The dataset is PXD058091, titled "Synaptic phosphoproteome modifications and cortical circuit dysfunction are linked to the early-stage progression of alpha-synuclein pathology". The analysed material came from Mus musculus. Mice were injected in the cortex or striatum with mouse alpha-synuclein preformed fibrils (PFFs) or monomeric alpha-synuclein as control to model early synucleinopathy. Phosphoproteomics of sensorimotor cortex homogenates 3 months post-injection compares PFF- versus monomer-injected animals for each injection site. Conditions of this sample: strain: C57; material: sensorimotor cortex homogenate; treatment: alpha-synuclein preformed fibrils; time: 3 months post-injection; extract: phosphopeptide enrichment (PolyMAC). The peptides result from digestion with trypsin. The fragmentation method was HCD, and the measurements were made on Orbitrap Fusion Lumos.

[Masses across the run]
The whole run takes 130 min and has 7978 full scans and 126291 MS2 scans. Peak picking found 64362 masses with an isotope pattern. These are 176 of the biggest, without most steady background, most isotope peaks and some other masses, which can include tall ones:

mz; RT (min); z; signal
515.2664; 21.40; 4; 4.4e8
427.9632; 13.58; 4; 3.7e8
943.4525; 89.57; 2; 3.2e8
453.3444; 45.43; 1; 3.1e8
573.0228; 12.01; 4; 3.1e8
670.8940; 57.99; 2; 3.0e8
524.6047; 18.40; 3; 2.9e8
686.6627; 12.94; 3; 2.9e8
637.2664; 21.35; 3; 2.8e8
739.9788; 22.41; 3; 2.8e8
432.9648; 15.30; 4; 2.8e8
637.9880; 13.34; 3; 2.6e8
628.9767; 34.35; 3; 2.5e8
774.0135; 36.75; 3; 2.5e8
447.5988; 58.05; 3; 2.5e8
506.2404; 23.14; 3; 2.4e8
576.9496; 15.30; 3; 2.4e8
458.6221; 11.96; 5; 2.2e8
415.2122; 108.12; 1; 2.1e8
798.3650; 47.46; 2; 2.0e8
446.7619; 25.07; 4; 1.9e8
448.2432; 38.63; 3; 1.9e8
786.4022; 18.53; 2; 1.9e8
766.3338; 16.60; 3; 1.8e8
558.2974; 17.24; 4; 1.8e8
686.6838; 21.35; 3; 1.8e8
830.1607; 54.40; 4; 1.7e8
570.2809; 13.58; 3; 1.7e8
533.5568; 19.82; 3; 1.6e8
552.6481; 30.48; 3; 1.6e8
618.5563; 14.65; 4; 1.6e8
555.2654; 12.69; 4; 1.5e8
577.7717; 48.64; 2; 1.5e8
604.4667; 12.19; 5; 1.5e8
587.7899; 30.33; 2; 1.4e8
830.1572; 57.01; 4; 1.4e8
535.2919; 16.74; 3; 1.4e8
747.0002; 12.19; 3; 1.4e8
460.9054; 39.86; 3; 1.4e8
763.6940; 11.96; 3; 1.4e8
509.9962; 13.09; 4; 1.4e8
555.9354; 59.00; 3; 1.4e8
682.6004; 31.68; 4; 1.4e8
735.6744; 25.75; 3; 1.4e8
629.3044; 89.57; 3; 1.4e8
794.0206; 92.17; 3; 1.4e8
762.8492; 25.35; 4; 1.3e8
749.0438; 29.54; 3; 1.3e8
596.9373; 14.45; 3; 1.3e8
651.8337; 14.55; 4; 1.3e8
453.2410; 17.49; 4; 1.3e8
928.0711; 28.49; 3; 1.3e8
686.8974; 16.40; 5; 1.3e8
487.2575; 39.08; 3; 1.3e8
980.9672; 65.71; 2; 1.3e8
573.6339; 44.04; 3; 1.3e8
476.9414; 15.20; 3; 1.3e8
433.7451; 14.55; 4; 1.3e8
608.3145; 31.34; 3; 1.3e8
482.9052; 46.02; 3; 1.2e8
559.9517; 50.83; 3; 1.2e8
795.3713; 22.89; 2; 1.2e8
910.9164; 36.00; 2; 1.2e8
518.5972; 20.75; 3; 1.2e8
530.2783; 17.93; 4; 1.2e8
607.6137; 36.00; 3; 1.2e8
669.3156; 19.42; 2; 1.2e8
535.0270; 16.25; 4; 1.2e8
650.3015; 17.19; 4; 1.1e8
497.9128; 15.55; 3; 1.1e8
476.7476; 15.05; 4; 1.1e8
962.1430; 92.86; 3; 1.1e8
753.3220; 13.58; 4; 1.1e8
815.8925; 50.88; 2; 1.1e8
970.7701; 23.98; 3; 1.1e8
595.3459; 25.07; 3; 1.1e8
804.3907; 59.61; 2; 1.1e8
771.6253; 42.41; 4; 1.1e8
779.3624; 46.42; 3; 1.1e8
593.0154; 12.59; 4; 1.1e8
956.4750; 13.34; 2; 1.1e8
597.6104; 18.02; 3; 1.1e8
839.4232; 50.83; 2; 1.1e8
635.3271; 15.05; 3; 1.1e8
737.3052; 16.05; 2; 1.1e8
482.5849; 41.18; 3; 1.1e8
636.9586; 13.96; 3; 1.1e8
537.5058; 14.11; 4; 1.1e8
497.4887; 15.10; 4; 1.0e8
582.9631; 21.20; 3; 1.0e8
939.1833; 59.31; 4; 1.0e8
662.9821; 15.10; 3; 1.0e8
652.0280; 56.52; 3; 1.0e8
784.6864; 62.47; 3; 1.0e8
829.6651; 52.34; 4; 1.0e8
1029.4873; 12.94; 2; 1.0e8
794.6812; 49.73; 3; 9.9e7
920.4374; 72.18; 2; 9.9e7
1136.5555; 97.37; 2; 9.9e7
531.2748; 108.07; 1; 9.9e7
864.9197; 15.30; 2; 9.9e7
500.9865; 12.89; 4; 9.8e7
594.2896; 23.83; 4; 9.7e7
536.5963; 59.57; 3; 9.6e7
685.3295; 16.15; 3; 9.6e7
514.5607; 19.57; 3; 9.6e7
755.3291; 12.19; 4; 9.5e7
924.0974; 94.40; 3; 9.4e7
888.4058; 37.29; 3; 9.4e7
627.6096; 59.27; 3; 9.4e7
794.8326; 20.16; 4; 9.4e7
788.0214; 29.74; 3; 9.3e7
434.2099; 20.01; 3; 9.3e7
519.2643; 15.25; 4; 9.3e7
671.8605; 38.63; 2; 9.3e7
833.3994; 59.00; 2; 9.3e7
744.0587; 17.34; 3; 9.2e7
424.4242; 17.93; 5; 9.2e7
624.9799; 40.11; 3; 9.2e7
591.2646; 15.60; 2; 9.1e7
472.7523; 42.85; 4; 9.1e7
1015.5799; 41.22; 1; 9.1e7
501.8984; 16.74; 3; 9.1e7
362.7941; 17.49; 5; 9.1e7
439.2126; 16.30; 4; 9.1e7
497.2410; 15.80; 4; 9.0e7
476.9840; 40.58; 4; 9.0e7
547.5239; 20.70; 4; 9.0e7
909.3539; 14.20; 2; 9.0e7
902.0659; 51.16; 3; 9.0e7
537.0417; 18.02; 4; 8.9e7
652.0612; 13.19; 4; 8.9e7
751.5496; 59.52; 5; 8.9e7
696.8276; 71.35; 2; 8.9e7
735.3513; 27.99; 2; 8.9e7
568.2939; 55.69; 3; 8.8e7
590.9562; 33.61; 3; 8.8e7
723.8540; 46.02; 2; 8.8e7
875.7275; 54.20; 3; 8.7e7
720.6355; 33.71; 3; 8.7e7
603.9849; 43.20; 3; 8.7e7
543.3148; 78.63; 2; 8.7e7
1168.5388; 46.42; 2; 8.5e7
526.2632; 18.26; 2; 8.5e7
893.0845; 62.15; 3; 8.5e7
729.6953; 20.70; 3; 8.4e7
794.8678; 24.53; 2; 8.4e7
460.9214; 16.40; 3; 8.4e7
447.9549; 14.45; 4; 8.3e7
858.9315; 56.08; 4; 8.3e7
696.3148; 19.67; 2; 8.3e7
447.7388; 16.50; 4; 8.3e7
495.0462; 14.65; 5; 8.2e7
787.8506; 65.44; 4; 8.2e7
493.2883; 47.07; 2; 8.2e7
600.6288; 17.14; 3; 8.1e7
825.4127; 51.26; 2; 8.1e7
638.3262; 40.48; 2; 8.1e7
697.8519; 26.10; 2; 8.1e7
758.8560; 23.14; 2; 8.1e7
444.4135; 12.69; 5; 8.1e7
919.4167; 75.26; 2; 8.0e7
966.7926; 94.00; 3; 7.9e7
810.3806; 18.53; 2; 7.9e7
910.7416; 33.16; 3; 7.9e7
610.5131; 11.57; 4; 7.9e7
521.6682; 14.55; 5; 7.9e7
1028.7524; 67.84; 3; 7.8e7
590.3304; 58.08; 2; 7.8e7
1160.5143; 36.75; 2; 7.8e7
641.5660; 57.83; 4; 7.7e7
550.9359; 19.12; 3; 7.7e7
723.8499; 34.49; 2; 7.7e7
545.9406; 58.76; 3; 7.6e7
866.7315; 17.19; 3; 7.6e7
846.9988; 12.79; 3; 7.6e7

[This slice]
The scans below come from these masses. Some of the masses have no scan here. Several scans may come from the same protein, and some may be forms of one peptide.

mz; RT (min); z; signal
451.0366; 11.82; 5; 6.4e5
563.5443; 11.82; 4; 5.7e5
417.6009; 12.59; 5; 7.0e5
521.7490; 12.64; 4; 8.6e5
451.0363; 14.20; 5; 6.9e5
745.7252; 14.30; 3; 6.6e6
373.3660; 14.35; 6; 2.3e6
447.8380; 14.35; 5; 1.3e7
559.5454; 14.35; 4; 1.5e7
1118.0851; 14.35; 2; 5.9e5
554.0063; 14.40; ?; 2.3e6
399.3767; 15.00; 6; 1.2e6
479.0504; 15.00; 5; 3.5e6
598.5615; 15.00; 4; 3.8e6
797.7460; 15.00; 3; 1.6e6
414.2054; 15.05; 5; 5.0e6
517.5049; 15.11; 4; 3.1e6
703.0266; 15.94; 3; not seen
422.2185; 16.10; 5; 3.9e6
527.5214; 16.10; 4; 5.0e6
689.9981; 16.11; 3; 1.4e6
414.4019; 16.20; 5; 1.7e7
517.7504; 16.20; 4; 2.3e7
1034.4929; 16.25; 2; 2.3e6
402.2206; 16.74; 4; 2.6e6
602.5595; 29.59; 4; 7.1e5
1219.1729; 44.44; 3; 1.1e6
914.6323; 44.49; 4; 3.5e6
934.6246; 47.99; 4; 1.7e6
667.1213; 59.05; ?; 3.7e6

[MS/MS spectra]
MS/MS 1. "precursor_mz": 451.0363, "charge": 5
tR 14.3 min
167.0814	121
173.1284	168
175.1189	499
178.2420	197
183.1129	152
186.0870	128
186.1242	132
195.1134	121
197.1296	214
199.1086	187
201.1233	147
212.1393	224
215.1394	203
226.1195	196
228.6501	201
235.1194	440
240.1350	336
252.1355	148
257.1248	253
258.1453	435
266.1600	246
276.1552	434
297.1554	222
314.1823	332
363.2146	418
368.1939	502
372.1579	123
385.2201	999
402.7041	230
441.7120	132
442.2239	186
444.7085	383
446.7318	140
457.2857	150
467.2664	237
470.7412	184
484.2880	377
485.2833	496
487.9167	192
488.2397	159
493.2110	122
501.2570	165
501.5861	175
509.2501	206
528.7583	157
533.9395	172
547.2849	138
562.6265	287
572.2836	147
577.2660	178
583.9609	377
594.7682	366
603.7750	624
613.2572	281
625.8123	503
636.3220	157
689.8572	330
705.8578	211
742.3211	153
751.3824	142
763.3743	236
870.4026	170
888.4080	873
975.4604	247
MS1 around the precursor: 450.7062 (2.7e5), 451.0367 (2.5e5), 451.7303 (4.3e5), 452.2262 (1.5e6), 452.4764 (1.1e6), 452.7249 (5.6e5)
Assigned peaks:
y2 276.1552
y7 888.4080
y7 2+ 444.7085
y10 2+ 625.8123
y11 2+ 689.8572
y12 2+ 763.3743
y12 3+ 509.2501
b2 186.1242
b3 314.1823
b4 385.2201
b5 484.2880
y2-H2O 258.1453
y7-H2O 870.4026
b3-NH3 297.1554
b4-NH3 368.1939
b5-NH3 467.2664
internal GQA 257.1248
internal KPH 363.2146
internal PDRED 613.2572
Proposed peptides: {"KGQAVELM(ox)KPHKPDREDEK": "firm, 99%"}
From: Protein phosphatase 1E (Ppm1e, Q80TL0)

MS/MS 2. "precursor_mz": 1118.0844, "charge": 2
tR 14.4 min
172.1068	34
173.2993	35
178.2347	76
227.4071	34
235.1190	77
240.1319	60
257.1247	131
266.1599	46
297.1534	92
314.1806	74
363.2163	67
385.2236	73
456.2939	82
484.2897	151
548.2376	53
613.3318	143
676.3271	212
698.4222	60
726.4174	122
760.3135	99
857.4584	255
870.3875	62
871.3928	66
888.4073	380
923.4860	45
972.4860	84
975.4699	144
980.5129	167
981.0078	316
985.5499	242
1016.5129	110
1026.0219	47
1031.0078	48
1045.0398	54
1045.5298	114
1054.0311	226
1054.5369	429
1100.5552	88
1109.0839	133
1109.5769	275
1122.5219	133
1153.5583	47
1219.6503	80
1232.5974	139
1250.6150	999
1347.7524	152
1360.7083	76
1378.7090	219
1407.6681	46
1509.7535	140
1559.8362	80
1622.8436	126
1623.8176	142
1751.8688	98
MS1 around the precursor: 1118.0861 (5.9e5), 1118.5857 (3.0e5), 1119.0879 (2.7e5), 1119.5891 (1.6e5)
Compared with scan 1, this peptide measures about 15.99 Da lighter. The peaks in common include scan 1's b3, b4, b5 and y7.
Assigned peaks:
y5 676.3271
y7 888.4073
y8 1016.5129
y9 1153.5583
y10 1250.6150
y11 1378.7090
y12 1509.7535
y13 1622.8436
y14 1751.8688
y18 2+ 1054.0311
b3 314.1806
b4 385.2236
b5 484.2897
b6 613.3318
b7 726.4174
b8 857.4584
b9 985.5499
b11 1219.6503
b12 1347.7524
b14 1559.8362
b17 2+ 980.5129
b18 2+ 1045.0398
y7-H2O 870.3875
y7-NH3 871.3928
y10-H2O 1232.5974
y11-H2O 1360.7083
y18-NH3 2+ 1045.5298
b3-NH3 297.1534
a5 456.2939
a7 698.4222
parent-H2O 2+ 1109.0839
parent-NH3 2+ 1109.5769
internal PH 235.1190
internal GQA 257.1247
internal HK 266.1599
internal KPH 363.2163
b17 2+ isotope 981.0078
y18 2+ isotope 1054.5369
Proposed peptides: {"KGQAVELMKPHKPDREDEK": "firm, 99%"}
From: Protein phosphatase 1E (Ppm1e, Q80TL0)

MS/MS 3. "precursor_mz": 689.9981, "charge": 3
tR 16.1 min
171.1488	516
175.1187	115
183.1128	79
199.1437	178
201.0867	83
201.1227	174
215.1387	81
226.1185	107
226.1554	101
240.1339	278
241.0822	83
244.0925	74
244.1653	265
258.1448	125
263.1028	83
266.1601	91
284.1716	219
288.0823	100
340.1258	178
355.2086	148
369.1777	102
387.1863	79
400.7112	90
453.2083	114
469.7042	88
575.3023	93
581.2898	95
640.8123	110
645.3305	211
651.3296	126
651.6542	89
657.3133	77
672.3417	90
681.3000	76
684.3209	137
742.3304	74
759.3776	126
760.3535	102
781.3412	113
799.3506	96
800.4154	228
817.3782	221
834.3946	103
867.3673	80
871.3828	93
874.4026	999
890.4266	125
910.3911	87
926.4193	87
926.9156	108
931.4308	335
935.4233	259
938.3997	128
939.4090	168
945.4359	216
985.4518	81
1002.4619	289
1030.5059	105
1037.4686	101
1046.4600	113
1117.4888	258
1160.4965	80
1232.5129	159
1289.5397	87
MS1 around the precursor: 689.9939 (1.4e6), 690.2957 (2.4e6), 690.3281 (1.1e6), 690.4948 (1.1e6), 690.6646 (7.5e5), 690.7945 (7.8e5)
Assigned peaks:
y2 284.1716
y3 355.2086
y6 672.3417
y7 759.3776
y8 874.4026
y9 931.4308
y10 1046.4600
y11 1160.4965
y12 1289.5397
y15 2+ 834.3946
y17 2+ 935.4233
b2 199.1437
b14 2+ 742.3304
y2-H2O 266.1601
y17-H2O 2+ 926.4193
y17-NH3 2+ 926.9156
b15-NH3 2+ 799.3506
a2 171.1488
parent-NH3 3+ 684.3209
internal N(deam)GD 288.0823
internal SDH 340.1258
internal SDHL 453.2083
Proposed peptides: {"VVSDHLKENN(deam)GDSSMVAHK": "firm, 98%"}
From: Protein phosphatase 1E (Ppm1e, Q80TL0)

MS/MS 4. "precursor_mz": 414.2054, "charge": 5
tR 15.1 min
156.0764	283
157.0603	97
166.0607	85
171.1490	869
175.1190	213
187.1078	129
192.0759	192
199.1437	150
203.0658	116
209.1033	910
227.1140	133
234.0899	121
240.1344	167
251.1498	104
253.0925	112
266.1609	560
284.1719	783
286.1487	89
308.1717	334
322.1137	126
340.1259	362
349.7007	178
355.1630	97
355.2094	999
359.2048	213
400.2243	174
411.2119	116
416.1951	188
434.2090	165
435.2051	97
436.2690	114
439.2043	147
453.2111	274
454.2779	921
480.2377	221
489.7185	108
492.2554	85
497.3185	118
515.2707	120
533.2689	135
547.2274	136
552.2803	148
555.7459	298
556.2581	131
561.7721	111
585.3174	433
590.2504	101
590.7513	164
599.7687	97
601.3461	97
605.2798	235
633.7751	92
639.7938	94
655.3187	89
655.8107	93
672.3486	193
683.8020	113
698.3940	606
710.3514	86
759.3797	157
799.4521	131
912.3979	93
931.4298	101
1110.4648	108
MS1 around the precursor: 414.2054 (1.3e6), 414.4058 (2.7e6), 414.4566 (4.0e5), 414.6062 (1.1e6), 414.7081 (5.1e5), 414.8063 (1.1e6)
Relative to scan 3, the neutral mass is about 0.98 Da lighter. The peaks in common include that scan's b2, y2, y3, y6, y7 and y9.
Assigned peaks:
y2 284.1719
y3 355.2094
y4 454.2779
y5 585.3174
y6 672.3486
y7 759.3797
y9 931.4298
b2 199.1437
y2-H2O 266.1609
y4-H2O 436.2690
y6-NH3 655.3187
a2 171.1490
internal VAH 308.1717
internal SDH-H2O 322.1137
internal SDH 340.1259
internal SDHL 453.2111
Proposed peptides: {"VVSDHLKENNGDSSMVAHK": "good, 90%"}
From: Protein phosphatase 1E (Ppm1e, Q80TL0)

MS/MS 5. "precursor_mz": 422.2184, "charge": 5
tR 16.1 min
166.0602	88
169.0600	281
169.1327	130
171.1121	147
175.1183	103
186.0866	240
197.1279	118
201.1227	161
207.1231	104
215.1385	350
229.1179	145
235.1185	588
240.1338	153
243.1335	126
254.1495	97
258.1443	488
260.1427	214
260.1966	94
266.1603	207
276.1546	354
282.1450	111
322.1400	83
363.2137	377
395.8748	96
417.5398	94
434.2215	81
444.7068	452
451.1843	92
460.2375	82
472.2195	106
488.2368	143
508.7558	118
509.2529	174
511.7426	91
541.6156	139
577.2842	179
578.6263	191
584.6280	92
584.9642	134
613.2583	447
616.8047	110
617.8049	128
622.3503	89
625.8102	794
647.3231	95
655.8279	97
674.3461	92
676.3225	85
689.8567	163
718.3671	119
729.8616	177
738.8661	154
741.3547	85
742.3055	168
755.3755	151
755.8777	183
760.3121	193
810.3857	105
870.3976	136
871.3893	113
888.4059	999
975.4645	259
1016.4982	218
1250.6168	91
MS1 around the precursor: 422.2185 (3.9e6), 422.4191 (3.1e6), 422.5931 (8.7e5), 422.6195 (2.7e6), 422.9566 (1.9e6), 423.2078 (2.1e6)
Compared with scan 2, the neutral mass is about 128.10 Da lighter. Recurring here: that scan's y5, y7, y8 and y10. Shifted by that mass: that scan's b3 to 186.0866 (b2 here).
Assigned peaks:
y2 276.1546
y5 676.3225
y7 888.4059
y7 2+ 444.7068
y8 1016.4982
y8 2+ 508.7558
y9 2+ 577.2842
y10 1250.6168
y10 2+ 625.8102
y10 3+ 417.5398
y11 2+ 689.8567
y11 3+ 460.2375
y12 2+ 755.3755
y13 3+ 541.6156
y14 3+ 584.6280
b2 186.0866
y2-H2O 258.1443
y7-H2O 870.3976
y7-NH3 871.3893
y10-H2O 2+ 616.8047
b2-NH3 169.0600
internal AV 171.1121
internal VE-CO 201.1227
internal PH-CO 207.1231
internal EL-CO 215.1385
internal VE 229.1179
internal PH 235.1185
internal EL 243.1335
internal MK 260.1427
internal HK 266.1603
internal KPH 363.2137
internal PDRED 613.2583
y14 3+ isotope 584.9642
y12 2+ isotope 755.8777
Proposed peptides: {"GQAVELMKPHKPDREDEK": "firm, 99%"}
From: Protein phosphatase 1E (Ppm1e, Q80TL0)

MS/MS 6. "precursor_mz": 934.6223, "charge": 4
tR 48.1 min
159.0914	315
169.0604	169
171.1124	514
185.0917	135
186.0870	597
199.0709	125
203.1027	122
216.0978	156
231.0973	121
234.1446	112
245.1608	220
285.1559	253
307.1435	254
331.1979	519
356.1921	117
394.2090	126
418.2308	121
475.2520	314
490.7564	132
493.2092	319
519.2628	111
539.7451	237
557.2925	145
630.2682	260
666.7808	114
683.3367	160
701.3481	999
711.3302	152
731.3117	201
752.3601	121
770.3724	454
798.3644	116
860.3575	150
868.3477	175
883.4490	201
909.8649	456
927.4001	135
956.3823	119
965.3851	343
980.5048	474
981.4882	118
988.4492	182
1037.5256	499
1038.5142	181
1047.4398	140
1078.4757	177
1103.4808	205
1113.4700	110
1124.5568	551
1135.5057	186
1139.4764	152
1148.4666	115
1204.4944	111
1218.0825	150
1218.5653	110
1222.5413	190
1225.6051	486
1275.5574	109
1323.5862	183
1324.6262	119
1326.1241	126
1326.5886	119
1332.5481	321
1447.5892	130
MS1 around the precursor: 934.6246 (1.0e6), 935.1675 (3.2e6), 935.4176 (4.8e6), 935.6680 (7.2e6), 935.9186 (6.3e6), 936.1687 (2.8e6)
Assigned peaks:
y2 307.1435
y4 493.2092
y5 630.2682
y6 731.3117
y7 860.3575
y8 988.4492
y9 1103.4808
y12 1332.5481
y12 2+ 666.7808
y13 1447.5892
y17 2+ 909.8649
y19 2+ 1047.4398
b2 171.1124
b3 285.1559
y18-NH3 2+ 965.3851
b7-H3PO4 711.3302
b8-H3PO4 798.3644
b9-H3PO4 927.4001
Imm-W 159.0914
Proposed peptides: {"AVNVS(ph)EESEWTENSFQGGQEDGGDDKETHGEC(cam)K": "fair, 70%", "AVNVSEES(ph)EWTENSFQGGQEDGGDDKETHGEC(cam)K": "speculative, 15%", "AVNVSEESEWTENS(ph)FQGGQEDGGDDKETHGEC(cam)K": "speculative, 10%", "AVNVSEESEWT(ph)ENSFQGGQEDGGDDKETHGEC(cam)K": "speculative, 5%"}
From: Protein phosphatase 1E (Ppm1e, Q80TL0)

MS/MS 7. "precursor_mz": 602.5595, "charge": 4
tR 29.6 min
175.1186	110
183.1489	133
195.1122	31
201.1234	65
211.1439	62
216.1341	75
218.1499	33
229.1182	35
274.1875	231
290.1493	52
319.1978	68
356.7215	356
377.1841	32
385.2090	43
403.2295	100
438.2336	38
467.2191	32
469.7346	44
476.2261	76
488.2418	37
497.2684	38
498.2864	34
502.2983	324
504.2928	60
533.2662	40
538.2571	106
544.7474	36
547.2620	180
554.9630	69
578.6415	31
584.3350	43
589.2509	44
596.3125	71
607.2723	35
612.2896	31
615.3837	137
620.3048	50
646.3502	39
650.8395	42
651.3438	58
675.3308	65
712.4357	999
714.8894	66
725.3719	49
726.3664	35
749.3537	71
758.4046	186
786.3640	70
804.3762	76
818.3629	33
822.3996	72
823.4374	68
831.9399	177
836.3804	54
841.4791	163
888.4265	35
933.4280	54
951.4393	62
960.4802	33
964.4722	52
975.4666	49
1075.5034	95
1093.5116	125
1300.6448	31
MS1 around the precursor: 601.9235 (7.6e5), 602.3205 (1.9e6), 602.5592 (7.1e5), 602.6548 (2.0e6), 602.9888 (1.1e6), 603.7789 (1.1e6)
Assigned peaks:
y1 175.1186
y5 675.3308
y6 804.3762
y7 960.4802
y8 1075.5034
y8 2+ 538.2571
y10 1300.6448
y10 2+ 650.8395
y13 2+ 831.9399
y13 3+ 554.9630
y6-H2O 786.3640
y13-NH3 2+ 823.4374
b5-H2O 467.2191
y10 2+ isotope 651.3438
Proposed peptides: {"GQAVELM(ox)KPHKPDREDEKQR": "good, 90%"}
From: Protein phosphatase 1E (Ppm1e, Q80TL0)
Apparently also in the isolation window: AAFSKDESKEPIVEVR (3+, m/z 602.32): y2 274.1875, b3 290.1493, y3 403.2295, y4 502.2983, b6 620.3048, y6 712.4357, y7 841.4791, b9 964.4722, b10 1093.5116

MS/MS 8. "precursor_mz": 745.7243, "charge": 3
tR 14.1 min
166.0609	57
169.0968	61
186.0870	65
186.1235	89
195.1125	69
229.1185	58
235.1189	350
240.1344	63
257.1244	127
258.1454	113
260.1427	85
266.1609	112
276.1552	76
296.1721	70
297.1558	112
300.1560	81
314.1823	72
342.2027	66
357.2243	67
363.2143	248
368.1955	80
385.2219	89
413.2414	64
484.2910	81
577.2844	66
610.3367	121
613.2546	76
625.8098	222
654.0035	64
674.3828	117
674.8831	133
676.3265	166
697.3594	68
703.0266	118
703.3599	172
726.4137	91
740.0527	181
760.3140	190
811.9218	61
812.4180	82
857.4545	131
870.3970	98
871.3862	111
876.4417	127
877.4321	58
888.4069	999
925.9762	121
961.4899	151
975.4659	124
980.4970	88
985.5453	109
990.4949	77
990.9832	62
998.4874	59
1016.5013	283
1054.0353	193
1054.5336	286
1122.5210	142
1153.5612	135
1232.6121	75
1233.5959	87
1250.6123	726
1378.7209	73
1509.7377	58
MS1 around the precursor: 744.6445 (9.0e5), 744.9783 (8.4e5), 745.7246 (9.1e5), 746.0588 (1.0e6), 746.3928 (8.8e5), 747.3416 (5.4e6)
Same neutral mass as scan 2, in a different charge state and at about the same time. The peaks in common include scan 2's b9, y5, y7, y8, y9, y10, y12 and y18 2+.
Assigned peaks:
y2 276.1552
y5 676.3265
y7 888.4069
y8 1016.5013
y9 1153.5612
y9 2+ 577.2844
y10 1250.6123
y10 2+ 625.8098
y12 1509.7377
y13 2+ 811.9218
y14 2+ 876.4417
y15 2+ 925.9762
y16 2+ 961.4899
y18 2+ 1054.0353
y18 3+ 703.0266
b2 186.1235
b3 314.1823
b4 385.2219
b5 484.2910
b7 726.4137
b8 857.4545
b9 985.5453
b11 2+ 610.3367
b12 2+ 674.3828
y2-H2O 258.1454
y7-H2O 870.3970
y7-NH3 871.3862
y8-H2O 998.4874
y10-H2O 1232.6121
y10-NH3 1233.5959
b2-NH3 169.0968
b3-H2O 296.1721
b3-NH3 297.1558
b4-NH3 368.1955
a4 357.2243
parent-NH3 3+ 740.0527
internal GQ 186.0870
internal VE 229.1185
internal PH 235.1189
internal GQA 257.1244
internal MK 260.1427
internal HK 266.1609
internal AVE 300.1560
internal VEL 342.2027
internal KPH 363.2143
internal AVEL 413.2414
internal PDRED 613.2546
b12 2+ isotope 674.8831
y18 3+ isotope 703.3599
y13 2+ isotope 812.4180
y18 2+ isotope 1054.5336
Proposed peptides: {"KGQAVELMKPHKPDREDEK": "firm, 99%"}
From: Protein phosphatase 1E (Ppm1e, Q80TL0)

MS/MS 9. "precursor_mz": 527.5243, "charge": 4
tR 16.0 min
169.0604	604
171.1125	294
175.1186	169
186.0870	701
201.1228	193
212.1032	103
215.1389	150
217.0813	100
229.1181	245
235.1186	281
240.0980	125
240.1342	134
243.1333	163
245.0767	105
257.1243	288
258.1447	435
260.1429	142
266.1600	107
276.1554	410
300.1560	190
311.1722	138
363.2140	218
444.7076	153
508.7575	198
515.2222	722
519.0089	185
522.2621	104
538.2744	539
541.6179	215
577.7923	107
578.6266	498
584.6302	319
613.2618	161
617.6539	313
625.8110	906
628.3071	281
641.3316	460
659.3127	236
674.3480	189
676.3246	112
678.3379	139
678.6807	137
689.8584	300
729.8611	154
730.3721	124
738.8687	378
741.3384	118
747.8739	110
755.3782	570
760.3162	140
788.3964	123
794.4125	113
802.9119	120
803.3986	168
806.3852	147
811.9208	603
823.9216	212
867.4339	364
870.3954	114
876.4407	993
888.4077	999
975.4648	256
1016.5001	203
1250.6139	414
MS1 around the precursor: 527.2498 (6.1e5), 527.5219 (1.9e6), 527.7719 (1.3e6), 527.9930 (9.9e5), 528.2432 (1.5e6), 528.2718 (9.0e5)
Same neutral mass as scan 5, at another charge and at about the same time. The peaks in common include scan 5's y8, y8 2+, y10, y10 2+, y11 2+, y12 2+, y13 3+ and y14 3+.
Assigned peaks:
y2 276.1554
y5 676.3246
y7 888.4077
y7 2+ 444.7076
y8 1016.5001
y8 2+ 508.7575
y10 1250.6139
y10 2+ 625.8110
y11 2+ 689.8584
y12 2+ 755.3782
y13 2+ 811.9208
y13 3+ 541.6179
y14 2+ 876.4407
y14 3+ 584.6302
y15 3+ 617.6539
y16 3+ 641.3316
b2 186.0870
b3 257.1243
y2-H2O 258.1447
y7-H2O 870.3954
y13-H2O 2+ 802.9119
y14-H2O 2+ 867.4339
b2-NH3 169.0604
b3-NH3 240.0980
internal AV 171.1125
internal VE-CO 201.1228
internal EL-CO 215.1389
internal ED-CO 217.0813
internal VE 229.1181
internal PH 235.1186
internal EL 243.1333
internal ED 245.0767
internal MK 260.1429
internal HK 266.1600
internal AVE 300.1560
internal KPH 363.2140
internal PDRED 613.2618
Proposed peptides: {"GQAVELMKPHKPDREDEK": "good, 90%"}
From: Protein phosphatase 1E (Ppm1e, Q80TL0)
Apparently also in the isolation window: RQDDIKDESSEFSSHSNK (4+, m/z 527.99): b4 515.2222, b5 628.3071, y6 659.3127, y7 806.3852

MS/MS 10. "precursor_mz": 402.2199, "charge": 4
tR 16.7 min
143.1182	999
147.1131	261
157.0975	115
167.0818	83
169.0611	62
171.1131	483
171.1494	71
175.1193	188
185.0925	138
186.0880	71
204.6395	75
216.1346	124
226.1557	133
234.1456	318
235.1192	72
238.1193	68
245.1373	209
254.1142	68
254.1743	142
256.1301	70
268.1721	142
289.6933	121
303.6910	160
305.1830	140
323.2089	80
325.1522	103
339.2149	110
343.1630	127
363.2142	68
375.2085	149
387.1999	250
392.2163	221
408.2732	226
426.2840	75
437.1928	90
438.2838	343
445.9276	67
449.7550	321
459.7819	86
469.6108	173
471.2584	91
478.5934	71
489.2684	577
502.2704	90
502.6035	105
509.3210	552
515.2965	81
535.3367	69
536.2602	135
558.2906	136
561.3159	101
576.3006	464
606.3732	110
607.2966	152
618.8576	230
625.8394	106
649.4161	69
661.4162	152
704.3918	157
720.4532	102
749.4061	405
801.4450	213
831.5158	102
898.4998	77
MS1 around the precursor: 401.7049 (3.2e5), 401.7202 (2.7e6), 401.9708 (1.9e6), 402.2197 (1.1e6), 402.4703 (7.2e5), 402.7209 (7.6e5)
Against scan 5, this peptide measures about 501.21 Da lighter. Recurring here: scan 5's b2. Shifted by that mass, divided by the ion's charge: that scan's y5 to 175.1193 (y1 here), y7 to 387.1999 (y3 here), y8 to 515.2965 (y4 here), y10 to 749.4061 (y6 here), y10 2+ to 375.2085 (y6 2+ here).
Assigned peaks:
y1 175.1193
y3 387.1999
y4 515.2965
y6 749.4061
y6 2+ 375.2085
y9 2+ 561.3159
y10 2+ 625.8394
b2 186.0880
b2-NH3 169.0611
Proposed peptides: {"GQAVELMKPHKPDR": "good, 90%"}
From: Protein phosphatase 1E (Ppm1e, Q80TL0)

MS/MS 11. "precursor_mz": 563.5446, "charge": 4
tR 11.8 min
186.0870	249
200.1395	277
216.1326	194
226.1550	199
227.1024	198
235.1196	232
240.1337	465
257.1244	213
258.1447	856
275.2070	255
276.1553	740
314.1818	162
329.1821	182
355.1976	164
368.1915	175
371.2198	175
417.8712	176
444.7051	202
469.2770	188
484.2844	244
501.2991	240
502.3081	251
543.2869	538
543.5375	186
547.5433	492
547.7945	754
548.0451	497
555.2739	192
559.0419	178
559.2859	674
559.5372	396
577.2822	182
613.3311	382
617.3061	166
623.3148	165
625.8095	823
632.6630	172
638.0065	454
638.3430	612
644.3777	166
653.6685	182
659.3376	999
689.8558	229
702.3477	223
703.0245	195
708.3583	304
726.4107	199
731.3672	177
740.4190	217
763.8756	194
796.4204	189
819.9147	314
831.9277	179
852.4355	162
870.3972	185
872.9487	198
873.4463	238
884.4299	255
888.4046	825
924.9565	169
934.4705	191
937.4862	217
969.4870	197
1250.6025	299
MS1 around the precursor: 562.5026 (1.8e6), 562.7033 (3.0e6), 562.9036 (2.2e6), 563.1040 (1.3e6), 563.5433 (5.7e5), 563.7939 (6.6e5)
The same neutral mass as scan 1, in a different charge state, but 2 min earlier. Shared peaks include that scan's b3, b5, y2, y7, y7 2+, y10 2+ and y11 2+.
Assigned peaks:
y2 276.1553
y7 888.4046
y7 2+ 444.7051
y9 2+ 577.2822
y10 1250.6025
y10 2+ 625.8095
y11 2+ 689.8558
y13 2+ 819.9147
y14 2+ 884.4299
y16 2+ 969.4870
y18 3+ 708.3583
b3 314.1818
b5 484.2844
b6 613.3311
b7 726.4107
b8 873.4463
b17 3+ 659.3376
b18 3+ 702.3477
y2-H2O 258.1447
y7-H2O 870.3972
y14-CH4SO 2+ 852.4355
y15-H2O 2+ 924.9565
y16-CH4SO 2+ 937.4862
b4-NH3 368.1915
b7-NH3 2+ 355.1976
parent-CH4SO 4+ 547.5433
parent-H2O 4+ 559.0419
parent-NH3 4+ 559.2859
internal GQ 186.0870
internal KP 226.1550
internal PH 235.1196
internal GQA 257.1244
parent-CH4SO 4+ isotope 547.7945
parent-CH4SO 4+ 2nd isotope 548.0451
parent-NH3 4+ isotope 559.5372
Proposed peptides: {"KGQAVELM(ox)KPHKPDREDEK": "firm, 99%"}
From: Protein phosphatase 1E (Ppm1e, Q80TL0)

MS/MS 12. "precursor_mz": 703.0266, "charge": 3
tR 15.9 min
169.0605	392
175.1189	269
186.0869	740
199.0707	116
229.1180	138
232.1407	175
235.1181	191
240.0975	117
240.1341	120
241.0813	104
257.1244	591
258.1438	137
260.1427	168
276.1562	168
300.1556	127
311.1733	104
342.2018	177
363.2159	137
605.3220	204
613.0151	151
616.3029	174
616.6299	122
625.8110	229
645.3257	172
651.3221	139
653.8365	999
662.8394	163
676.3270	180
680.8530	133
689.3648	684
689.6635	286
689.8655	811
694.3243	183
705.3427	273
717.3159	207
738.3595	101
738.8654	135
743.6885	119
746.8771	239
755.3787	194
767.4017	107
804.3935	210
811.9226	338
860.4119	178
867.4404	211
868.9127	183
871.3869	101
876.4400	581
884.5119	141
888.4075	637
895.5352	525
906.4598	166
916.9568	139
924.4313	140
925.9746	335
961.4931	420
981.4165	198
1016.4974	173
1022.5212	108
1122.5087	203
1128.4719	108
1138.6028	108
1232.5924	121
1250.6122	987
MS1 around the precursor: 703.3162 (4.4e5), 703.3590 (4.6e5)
Same neutral mass as scan 5, at another charge and at about the same time. Recurring here: scan 5's b2, y2, y5, y7, y8, y10, y10 2+ and y12 2+.
Assigned peaks:
y2 276.1562
y5 676.3270
y7 888.4075
y8 1016.4974
y10 1250.6122
y10 2+ 625.8110
y12 2+ 755.3787
y13 2+ 811.9226
y14 2+ 876.4400
y15 2+ 925.9746
y16 2+ 961.4931
b2 186.0869
b3 257.1244
y2-H2O 258.1438
y7-NH3 871.3869
y10-H2O 1232.5924
y11-H2O 2+ 680.8530
y14-H2O 2+ 867.4404
b2-NH3 169.0605
b3-NH3 240.0975
internal VE 229.1180
internal PH 235.1181
internal MK 260.1427
internal AVE 300.1556
internal VEL 342.2018
internal KPH 363.2159
Proposed peptides: {"GQAVELMKPHKPDREDEK": "firm, 99%"}
From: Protein phosphatase 1E (Ppm1e, Q80TL0)

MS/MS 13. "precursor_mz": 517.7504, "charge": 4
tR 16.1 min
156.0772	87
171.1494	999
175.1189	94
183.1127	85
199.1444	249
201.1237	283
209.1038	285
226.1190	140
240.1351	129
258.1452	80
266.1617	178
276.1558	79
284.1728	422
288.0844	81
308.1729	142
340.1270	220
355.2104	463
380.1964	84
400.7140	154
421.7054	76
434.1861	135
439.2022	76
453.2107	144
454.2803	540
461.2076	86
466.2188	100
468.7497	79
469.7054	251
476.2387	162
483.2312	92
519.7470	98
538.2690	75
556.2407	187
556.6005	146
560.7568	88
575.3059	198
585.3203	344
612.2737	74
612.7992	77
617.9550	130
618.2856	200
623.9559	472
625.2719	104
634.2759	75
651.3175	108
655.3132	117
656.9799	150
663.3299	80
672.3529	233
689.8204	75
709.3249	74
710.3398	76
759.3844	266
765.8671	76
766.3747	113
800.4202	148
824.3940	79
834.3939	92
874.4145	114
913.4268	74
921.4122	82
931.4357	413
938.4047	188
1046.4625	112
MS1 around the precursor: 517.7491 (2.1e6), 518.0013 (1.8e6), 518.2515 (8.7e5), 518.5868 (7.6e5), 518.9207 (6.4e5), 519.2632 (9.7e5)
Same neutral mass as scan 3, at another charge and at about the same time. Recurring here: scan 3's y2, y3, y6, y7, y8, y9, y10 and y15 2+.
Assigned peaks:
y2 284.1728
y3 355.2104
y4 454.2803
y5 585.3203
y6 672.3529
y7 759.3844
y7 2+ 380.1964
y8 874.4145
y9 931.4357
y9 2+ 466.2188
y10 1046.4625
y13 2+ 709.3249
y14 2+ 765.8671
y15 2+ 834.3939
y15 3+ 556.6005
y17 3+ 623.9559
y18 3+ 656.9799
b2 199.1444
b5 538.2690
b12 2+ 655.3132
y2-H2O 266.1617
y9-H2O 913.4268
b13-H2O 2+ 689.8204
a2 171.1494
internal AH 209.1038
internal KE-H2O 240.1351
internal KE 258.1452
internal N(deam)GD 288.0844
internal VAH 308.1729
internal SDH 340.1270
internal SDHL 453.2107
y14 2+ isotope 766.3747
Proposed peptides: {"VVSDHLKENN(deam)GDSSMVAHK": "firm, 98%"}
From: Protein phosphatase 1E (Ppm1e, Q80TL0)

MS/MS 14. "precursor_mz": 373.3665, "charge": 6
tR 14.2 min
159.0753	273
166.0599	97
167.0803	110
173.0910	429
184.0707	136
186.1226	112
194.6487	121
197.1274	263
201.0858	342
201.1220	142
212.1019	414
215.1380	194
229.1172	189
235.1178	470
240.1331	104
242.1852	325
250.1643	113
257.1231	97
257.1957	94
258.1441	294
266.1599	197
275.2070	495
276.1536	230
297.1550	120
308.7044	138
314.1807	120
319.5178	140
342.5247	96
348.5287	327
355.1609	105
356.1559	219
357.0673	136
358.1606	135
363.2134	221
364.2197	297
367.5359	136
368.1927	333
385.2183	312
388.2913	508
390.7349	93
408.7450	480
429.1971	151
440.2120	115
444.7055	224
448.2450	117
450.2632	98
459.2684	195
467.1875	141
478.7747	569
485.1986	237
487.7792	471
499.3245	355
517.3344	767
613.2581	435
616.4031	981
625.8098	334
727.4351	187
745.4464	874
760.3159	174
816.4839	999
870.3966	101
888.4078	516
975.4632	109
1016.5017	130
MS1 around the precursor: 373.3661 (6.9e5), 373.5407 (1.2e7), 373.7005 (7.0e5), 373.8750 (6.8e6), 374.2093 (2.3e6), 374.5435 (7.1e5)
The same neutral mass as scan 2, at another charge and at about the same time. The peaks in common include scan 2's b3, b4, y7 and y8.
Assigned peaks:
y2 276.1536
y7 888.4078
y7 2+ 444.7055
y8 1016.5017
y10 2+ 625.8098
b2 186.1226
b3 314.1807
b4 385.2183
y2-H2O 258.1441
y7-H2O 870.3966
b3-NH3 297.1550
b4-NH3 368.1927
Proposed peptides: {"KGQAVELMKPHKPDREDEK": "good, 90%"}
From: Protein phosphatase 1E (Ppm1e, Q80TL0)
Apparently also in the isolation window: GSGTAEVELKK (3+, m/z 373.54): y2 275.2070, y3 388.2913, y4 517.3344, y5 616.4031, y6 745.4464, y7 816.4839

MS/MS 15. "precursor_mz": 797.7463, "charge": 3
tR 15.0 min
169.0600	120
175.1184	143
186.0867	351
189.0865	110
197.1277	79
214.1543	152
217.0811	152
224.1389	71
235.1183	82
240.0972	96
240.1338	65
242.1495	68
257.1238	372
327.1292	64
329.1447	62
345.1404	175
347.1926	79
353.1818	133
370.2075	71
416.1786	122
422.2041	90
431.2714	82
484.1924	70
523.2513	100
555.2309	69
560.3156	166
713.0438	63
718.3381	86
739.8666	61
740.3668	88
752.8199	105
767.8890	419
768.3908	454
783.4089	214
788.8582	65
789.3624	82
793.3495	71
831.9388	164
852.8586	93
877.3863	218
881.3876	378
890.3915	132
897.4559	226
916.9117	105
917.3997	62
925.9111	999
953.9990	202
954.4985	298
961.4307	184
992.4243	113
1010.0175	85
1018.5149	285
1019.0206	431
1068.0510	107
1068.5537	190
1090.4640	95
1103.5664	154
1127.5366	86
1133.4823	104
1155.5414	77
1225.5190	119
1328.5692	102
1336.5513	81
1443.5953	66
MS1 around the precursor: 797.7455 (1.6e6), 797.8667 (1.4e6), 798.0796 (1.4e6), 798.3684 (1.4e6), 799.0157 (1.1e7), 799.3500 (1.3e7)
Relative to scan 9, the neutral mass is about 284.15 Da heavier. The peaks in common include scan 9's b2 and b3. Shifted by that mass, divided by the ion's charge: that scan's y2 to 560.3156 (y4 here), y10 2+ to 767.8890 (y12 2+ here), y11 2+ to 831.9388 (y13 2+ here), y12 2+ to 897.4559 (y14 2+ here), y13 2+ to 953.9990 (y15 2+ here).
Assigned peaks:
y1 175.1184
y3 431.2714
y4 560.3156
y12 2+ 767.8890
y13 2+ 831.9388
y14 2+ 897.4559
y15 2+ 953.9990
y16 2+ 1018.5149
y17 2+ 1068.0510
y18 2+ 1103.5664
b2 186.0867
b3 257.1238
b9 954.4985
y9-NH3 1155.5414
b2-NH3 169.0600
b3-NH3 240.0972
y12 2+ isotope 768.3908
y16 2+ isotope 1019.0206
y17 2+ isotope 1068.5537
Proposed peptides: {"GQAVELMKPHKPDREDEKQR": "firm, 99%"}
From: Protein phosphatase 1E (Ppm1e, Q80TL0)

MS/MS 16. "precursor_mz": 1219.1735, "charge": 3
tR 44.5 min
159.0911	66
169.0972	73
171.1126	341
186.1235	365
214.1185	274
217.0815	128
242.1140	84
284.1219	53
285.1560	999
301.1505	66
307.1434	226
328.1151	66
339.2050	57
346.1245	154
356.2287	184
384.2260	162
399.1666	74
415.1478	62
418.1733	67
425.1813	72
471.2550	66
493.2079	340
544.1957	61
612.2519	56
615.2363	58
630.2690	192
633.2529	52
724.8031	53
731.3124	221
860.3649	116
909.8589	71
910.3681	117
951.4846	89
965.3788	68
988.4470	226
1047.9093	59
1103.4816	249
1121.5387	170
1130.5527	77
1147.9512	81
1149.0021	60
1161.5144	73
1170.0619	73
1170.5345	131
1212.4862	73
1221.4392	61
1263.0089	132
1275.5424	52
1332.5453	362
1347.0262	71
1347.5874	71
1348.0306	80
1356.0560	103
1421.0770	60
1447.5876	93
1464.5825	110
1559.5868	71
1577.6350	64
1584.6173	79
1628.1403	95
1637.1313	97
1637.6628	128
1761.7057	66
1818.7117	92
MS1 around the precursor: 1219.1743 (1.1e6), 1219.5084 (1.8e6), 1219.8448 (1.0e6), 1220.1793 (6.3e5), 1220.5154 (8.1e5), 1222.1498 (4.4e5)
Assigned peaks:
y2 307.1434
y4 493.2079
y5 630.2690
y6 731.3124
y7 860.3649
y8 988.4470
y9 1103.4816
y11 1275.5424
y12 1332.5453
y13 1447.5876
y16 1761.7057
y17 1818.7117
y17 2+ 909.8589
y21 2+ 1147.9512
y22 2+ 1212.4862
y23 2+ 1263.0089
y24 2+ 1356.0560
b2 171.1126
b3 285.1560
b4 384.2260
b5 471.2550
y3-H2O 418.1733
y5-H2O 612.2519
y14-NH3 1559.5868
y18-NH3 2+ 965.3788
y24-H2O 2+ 1347.0262
y28-NH3 2+ 1584.6173
y29-NH3 2+ 1628.1403
a4 356.2287
internal VN-CO 186.1235
internal VN 214.1185
internal SE 217.0815
internal NVS 301.1505
internal SEE-H2O 328.1151
internal SEE 346.1245
internal ETHG 425.1813
Imm-W 159.0911
y17 2+ isotope 910.3681
Proposed peptides: {"AVNVSEESEWTENSFQGGQEDGGDDKETHGEC(cam)K": "firm, 99%"}
From: Protein phosphatase 1E (Ppm1e, Q80TL0)

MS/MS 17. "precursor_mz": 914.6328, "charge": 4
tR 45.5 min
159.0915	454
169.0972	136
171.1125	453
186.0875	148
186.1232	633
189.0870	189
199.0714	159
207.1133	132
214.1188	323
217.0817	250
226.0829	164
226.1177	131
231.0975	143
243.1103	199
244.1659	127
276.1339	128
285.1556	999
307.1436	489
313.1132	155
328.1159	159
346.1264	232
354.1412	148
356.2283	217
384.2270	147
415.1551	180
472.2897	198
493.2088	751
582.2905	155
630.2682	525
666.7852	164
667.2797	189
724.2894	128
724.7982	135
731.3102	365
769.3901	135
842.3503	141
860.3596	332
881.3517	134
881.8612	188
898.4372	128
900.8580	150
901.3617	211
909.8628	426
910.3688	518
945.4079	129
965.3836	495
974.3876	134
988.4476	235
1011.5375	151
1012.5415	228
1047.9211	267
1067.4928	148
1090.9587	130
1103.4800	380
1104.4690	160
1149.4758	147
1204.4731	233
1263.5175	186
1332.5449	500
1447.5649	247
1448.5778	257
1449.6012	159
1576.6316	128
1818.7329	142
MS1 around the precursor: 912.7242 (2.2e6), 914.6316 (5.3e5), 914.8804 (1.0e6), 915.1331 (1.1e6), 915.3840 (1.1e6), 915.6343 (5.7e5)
Same neutral mass as scan 16, at another charge. The peaks in common include that scan's y6, y7, y8, y9, y12, y13, y17 and y17 2+.
Assigned peaks:
y2 307.1436
y4 493.2088
y5 630.2682
y6 731.3102
y7 860.3596
y8 988.4476
y9 1103.4800
y12 1332.5449
y12 2+ 666.7852
y13 1447.5649
y13 2+ 724.2894
y14 1576.6316
y16 2+ 881.3517
y17 1818.7329
y17 2+ 909.8628
y20 2+ 1090.9587
y23 3+ 842.3503
b2 171.1125
b3 285.1556
b4 384.2270
b9 945.4079
y17-H2O 2+ 900.8580
y17-NH3 2+ 901.3617
y18-NH3 2+ 965.3836
b6-H2O 582.2905
a4 356.2283
parent-NH3 4+ 910.3688
internal QG 186.0875
internal VN-CO 186.1232
internal SE-CO 189.0870
internal SE-H2O 199.0714
internal VN 214.1188
internal SE 217.0817
internal TE 231.0975
internal QGG 243.1103
internal FQ 276.1339
internal SEE-H2O 328.1159
internal SEE 346.1264
Imm-W 159.0915
y16 2+ isotope 881.8612
y13 isotope 1448.5778
Proposed peptides: {"AVNVSEESEWTENSFQGGQEDGGDDKETHGEC(cam)K": "firm, 99%"}
From: Protein phosphatase 1E (Ppm1e, Q80TL0)

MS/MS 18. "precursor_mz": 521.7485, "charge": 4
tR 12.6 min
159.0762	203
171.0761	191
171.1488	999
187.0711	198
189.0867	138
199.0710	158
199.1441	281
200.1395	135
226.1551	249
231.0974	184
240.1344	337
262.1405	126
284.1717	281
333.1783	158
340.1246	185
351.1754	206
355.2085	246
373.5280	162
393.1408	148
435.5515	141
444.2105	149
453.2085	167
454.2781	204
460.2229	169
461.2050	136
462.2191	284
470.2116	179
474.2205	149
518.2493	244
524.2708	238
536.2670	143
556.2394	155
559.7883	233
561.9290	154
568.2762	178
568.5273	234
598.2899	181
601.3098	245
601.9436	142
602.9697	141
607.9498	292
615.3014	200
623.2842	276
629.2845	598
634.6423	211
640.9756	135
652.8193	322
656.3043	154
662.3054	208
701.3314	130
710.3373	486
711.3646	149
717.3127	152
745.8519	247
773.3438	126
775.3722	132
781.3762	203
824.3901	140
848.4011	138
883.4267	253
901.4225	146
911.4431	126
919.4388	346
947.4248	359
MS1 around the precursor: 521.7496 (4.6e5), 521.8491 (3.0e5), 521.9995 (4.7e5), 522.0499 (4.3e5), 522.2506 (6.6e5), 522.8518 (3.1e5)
Compared with scan 13, the neutral mass is about 15.99 Da heavier. Recurring here: that scan's b2, y2, y3 and y4. Shifted by that mass, divided by the ion's charge: scan 13's y5 to 601.3098, y7 to 775.3722, y9 to 947.4248, y9 2+ to 474.2205, y13 2+ to 717.3127.
Assigned peaks:
y2 284.1717
y3 355.2085
y4 454.2781
y5 601.3098
y7 775.3722
y9 947.4248
y9 2+ 474.2205
y13 2+ 717.3127
y15 3+ 561.9290
y17 3+ 629.2845
y18 3+ 662.3054
b2 199.1441
y9-CH4SO 883.4267
a2 171.1488
internal SDH 340.1246
internal SDHL 453.2085
Proposed peptides: {"VVSDHLKENN(deam)GDSSM(ox)VAHK": "good, 90%"}
From: Protein phosphatase 1E (Ppm1e, Q80TL0)

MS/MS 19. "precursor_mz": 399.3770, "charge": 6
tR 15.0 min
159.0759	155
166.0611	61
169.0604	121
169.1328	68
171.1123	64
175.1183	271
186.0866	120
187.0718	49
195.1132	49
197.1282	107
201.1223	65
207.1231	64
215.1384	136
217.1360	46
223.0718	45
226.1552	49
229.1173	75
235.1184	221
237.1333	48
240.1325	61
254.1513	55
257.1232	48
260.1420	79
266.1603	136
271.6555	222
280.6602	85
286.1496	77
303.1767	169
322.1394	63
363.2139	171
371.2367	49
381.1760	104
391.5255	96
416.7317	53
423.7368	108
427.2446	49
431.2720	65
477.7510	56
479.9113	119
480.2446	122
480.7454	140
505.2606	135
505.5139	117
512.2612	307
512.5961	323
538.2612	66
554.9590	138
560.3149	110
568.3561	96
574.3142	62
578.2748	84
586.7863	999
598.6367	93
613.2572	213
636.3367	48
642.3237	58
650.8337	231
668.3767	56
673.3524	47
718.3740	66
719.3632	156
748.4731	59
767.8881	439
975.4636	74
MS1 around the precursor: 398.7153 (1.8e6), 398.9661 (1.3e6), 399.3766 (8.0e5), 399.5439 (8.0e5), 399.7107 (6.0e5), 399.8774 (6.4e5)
Same neutral mass as scan 15, at another charge and at about the same time. Recurring here: that scan's b2, b3, y1, y3, y4 and y12 2+.
Assigned peaks:
y1 175.1183
y2 303.1767
y3 431.2720
y4 560.3149
y4 2+ 280.6602
y7 2+ 480.7454
y8 2+ 538.2612
y9 2+ 586.7863
y9 3+ 391.5255
y10 2+ 650.8337
y11 2+ 719.3632
y11 3+ 479.9113
y12 2+ 767.8881
y12 3+ 512.2612
y13 3+ 554.9590
y14 3+ 598.6367
y15 3+ 636.3367
b2 186.0866
b3 257.1232
b9 2+ 477.7510
y2-NH3 286.1496
y4-H2O 2+ 271.6555
y9-NH3 2+ 578.2748
y10-NH3 2+ 642.3237
b2-NH3 169.0604
internal AV 171.1123
internal VE-CO 201.1223
internal PH-CO 207.1231
internal KP 226.1552
internal VE 229.1173
internal PH 235.1184
internal MK 260.1420
internal HK 266.1603
internal KPH 363.2139
internal PDRED 613.2572
y11 3+ isotope 480.2446
y12 3+ isotope 512.5961
Proposed peptides: {"GQAVELMKPHKPDREDEKQR": "firm, 99%"}
From: Protein phosphatase 1E (Ppm1e, Q80TL0)

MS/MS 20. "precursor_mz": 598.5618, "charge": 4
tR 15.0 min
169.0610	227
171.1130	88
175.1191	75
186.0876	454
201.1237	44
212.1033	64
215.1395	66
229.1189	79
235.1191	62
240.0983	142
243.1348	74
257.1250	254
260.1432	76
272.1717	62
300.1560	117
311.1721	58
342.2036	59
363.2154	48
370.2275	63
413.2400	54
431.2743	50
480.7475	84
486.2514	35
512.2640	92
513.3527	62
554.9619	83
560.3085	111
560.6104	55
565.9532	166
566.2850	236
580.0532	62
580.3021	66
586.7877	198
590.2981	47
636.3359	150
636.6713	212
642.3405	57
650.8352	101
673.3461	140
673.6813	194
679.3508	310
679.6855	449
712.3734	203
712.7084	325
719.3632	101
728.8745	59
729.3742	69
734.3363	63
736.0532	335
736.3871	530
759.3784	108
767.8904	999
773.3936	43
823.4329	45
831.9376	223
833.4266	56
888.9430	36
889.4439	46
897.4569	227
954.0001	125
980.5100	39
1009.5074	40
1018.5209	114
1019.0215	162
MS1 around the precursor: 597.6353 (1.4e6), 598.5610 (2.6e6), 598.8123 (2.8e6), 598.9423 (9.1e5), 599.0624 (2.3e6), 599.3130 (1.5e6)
Same neutral mass as scan 19, in a different charge state and at about the same time. Shared peaks include scan 19's y7 2+, y9 2+, y10 2+, y11 2+, y12 2+, y12 3+, y13 3+ and y15 3+.
Assigned peaks:
y1 175.1191
y3 431.2743
y7 2+ 480.7475
y9 2+ 586.7877
y10 2+ 650.8352
y11 2+ 719.3632
y12 2+ 767.8904
y12 3+ 512.2640
y13 2+ 831.9376
y13 3+ 554.9619
y14 2+ 897.4569
y15 2+ 954.0001
y15 3+ 636.3359
y16 2+ 1018.5209
y16 3+ 679.3508
y17 3+ 712.3734
y18 3+ 736.0532
b2 186.0876
b3 257.1250
y12-NH3 2+ 759.3784
y13-NH3 2+ 823.4329
y14-NH3 2+ 888.9430
y16-H2O 2+ 1009.5074
b2-NH3 169.0610
b3-NH3 240.0983
internal AV 171.1130
internal VE-CO 201.1237
internal EL-CO 215.1395
internal VE 229.1189
internal PH 235.1191
internal EL 243.1348
internal MK 260.1432
internal AVE 300.1560
internal VEL 342.2036
internal KPH 363.2154
internal AVEL 413.2400
y15 3+ isotope 636.6713
y16 3+ isotope 679.6855
y17 3+ isotope 712.7084
y18 3+ isotope 736.3871
y14-NH3 2+ isotope 889.4439
y16 2+ isotope 1019.0215
Proposed peptides: {"GQAVELMKPHKPDREDEKQR": "firm, 99%"}
From: Protein phosphatase 1E (Ppm1e, Q80TL0)

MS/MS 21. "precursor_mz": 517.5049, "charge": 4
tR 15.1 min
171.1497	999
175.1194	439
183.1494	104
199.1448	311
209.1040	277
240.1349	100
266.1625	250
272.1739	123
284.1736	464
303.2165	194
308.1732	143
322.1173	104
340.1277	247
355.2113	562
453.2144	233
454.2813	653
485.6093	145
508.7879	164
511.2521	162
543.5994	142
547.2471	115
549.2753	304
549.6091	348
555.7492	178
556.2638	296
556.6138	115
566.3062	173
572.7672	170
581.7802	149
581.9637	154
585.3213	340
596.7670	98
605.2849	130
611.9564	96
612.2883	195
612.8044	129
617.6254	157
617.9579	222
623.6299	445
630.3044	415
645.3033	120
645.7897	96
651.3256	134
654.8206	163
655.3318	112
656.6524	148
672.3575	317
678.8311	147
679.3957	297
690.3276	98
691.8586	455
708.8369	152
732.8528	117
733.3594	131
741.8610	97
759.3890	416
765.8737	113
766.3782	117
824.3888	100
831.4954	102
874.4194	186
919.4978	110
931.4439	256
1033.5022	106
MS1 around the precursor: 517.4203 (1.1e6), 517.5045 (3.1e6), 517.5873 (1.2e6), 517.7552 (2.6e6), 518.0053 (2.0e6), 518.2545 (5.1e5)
The same neutral mass as scan 4, in a different charge state and at about the same time. Shared peaks include scan 4's b2, y2, y3, y4, y5, y6, y7 and y9.
Assigned peaks:
y2 284.1736
y3 355.2113
y4 454.2813
y5 585.3213
y6 672.3575
y7 759.3890
y8 874.4194
y9 931.4439
y13 2+ 708.8369
y17 3+ 623.6299
y18 3+ 656.6524
b2 199.1448
b12 2+ 654.8206
b14 2+ 741.8610
y2-H2O 266.1625
y6-NH3 655.3318
b14-H2O 2+ 732.8528
a2 171.1497
internal AH 209.1040
internal VAH 308.1732
internal SDH-H2O 322.1173
internal SDH 340.1277
internal SDHL 453.2144
b14-H2O 2+ isotope 733.3594
Proposed peptides: {"VVSDHLKENNGDSSMVAHK": "firm, 99%"}
From: Protein phosphatase 1E (Ppm1e, Q80TL0)

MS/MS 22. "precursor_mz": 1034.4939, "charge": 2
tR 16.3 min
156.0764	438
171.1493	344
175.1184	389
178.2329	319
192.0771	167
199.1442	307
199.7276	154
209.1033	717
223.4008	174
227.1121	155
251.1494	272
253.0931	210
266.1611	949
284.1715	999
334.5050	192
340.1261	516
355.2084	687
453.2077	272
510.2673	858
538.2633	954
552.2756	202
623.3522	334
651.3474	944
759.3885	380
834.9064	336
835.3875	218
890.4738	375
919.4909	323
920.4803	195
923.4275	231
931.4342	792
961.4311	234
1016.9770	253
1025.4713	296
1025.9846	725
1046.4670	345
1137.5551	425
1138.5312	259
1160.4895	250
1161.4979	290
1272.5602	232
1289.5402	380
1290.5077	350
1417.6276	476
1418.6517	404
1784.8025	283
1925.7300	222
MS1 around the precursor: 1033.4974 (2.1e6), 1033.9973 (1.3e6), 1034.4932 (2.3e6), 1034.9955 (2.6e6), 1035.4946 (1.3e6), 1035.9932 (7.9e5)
The same neutral mass as scan 13, at another charge and at about the same time. Recurring here: scan 13's b2, b5, y2, y3, y7, y9 and y10.
Assigned peaks:
y2 284.1715
y3 355.2084
y7 759.3885
y9 931.4342
y10 1046.4670
y11 1160.4895
y12 1289.5402
y13 1417.6276
b2 199.1442
b5 538.2633
b6 651.3474
b10 1137.5551
b17 1784.8025
b18 2+ 961.4311
y2-H2O 266.1611
b8-H2O 890.4738
a2 171.1493
a5 510.2673
a6 623.3522
parent-H2O 2+ 1025.4713
parent-NH3 2+ 1025.9846
internal AH 209.1033
internal HL 251.1494
internal DH 253.0931
internal SDH 340.1261
internal SDHL 453.2077
y11 isotope 1161.4979
Proposed peptides: {"VVSDHLKENN(deam)GDSSMVAHK": "firm, 99%"}
From: Protein phosphatase 1E (Ppm1e, Q80TL0)

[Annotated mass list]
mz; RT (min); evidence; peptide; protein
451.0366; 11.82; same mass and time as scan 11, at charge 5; KGQAVELM(ox)KPHKPDREDEK; Ppm1e
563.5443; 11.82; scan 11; KGQAVELM(ox)KPHKPDREDEK; Ppm1e
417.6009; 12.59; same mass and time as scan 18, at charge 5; VVSDHLKENN(deam)GDSSM(ox)VAHK; Ppm1e
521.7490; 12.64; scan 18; VVSDHLKENN(deam)GDSSM(ox)VAHK; Ppm1e
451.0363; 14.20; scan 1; KGQAVELM(ox)KPHKPDREDEK; Ppm1e
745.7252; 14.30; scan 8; KGQAVELMKPHKPDREDEK; Ppm1e
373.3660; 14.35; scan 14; KGQAVELMKPHKPDREDEK; Ppm1e
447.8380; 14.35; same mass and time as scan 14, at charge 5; KGQAVELMKPHKPDREDEK; Ppm1e
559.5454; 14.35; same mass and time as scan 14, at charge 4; KGQAVELMKPHKPDREDEK; Ppm1e
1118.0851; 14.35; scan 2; KGQAVELMKPHKPDREDEK; Ppm1e
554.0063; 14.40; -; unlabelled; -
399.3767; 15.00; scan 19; GQAVELMKPHKPDREDEKQR; Ppm1e
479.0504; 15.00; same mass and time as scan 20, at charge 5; GQAVELMKPHKPDREDEKQR; Ppm1e
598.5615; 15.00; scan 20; GQAVELMKPHKPDREDEKQR; Ppm1e
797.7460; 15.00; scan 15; GQAVELMKPHKPDREDEKQR; Ppm1e
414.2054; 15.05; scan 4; VVSDHLKENNGDSSMVAHK; Ppm1e
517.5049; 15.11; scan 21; VVSDHLKENNGDSSMVAHK; Ppm1e
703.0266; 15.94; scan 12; GQAVELMKPHKPDREDEK; Ppm1e
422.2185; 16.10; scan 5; GQAVELMKPHKPDREDEK; Ppm1e
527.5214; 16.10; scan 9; GQAVELMKPHKPDREDEK; Ppm1e
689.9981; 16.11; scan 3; VVSDHLKENN(deam)GDSSMVAHK; Ppm1e
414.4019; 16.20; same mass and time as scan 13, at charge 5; VVSDHLKENN(deam)GDSSMVAHK; Ppm1e
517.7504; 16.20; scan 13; VVSDHLKENN(deam)GDSSMVAHK; Ppm1e
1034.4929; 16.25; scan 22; VVSDHLKENN(deam)GDSSMVAHK; Ppm1e
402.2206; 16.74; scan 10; GQAVELMKPHKPDR; Ppm1e
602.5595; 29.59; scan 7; GQAVELM(ox)KPHKPDREDEKQR; Ppm1e
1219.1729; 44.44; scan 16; AVNVSEESEWTENSFQGGQEDGGDDKETHGEC(cam)K; Ppm1e
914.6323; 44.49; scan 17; AVNVSEESEWTENSFQGGQEDGGDDKETHGEC(cam)K; Ppm1e
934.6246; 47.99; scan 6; AVNVS(ph)EESEWTENSFQGGQEDGGDDKETHGEC(cam)K (site uncertain); Ppm1e
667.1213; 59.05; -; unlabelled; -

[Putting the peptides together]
- Scans 1, 2, 3, 4, 5, 6, 7, 8, 9, 10, 11, 12, 13, 14, 15, 16, 17, 18, 19, 20, 21 and 22: 6 peptides of Protein phosphatase 1E (Ppm1e, Q80TL0). These scans cover residues 354-374, 446-464 and 491-523 of its 749 residues.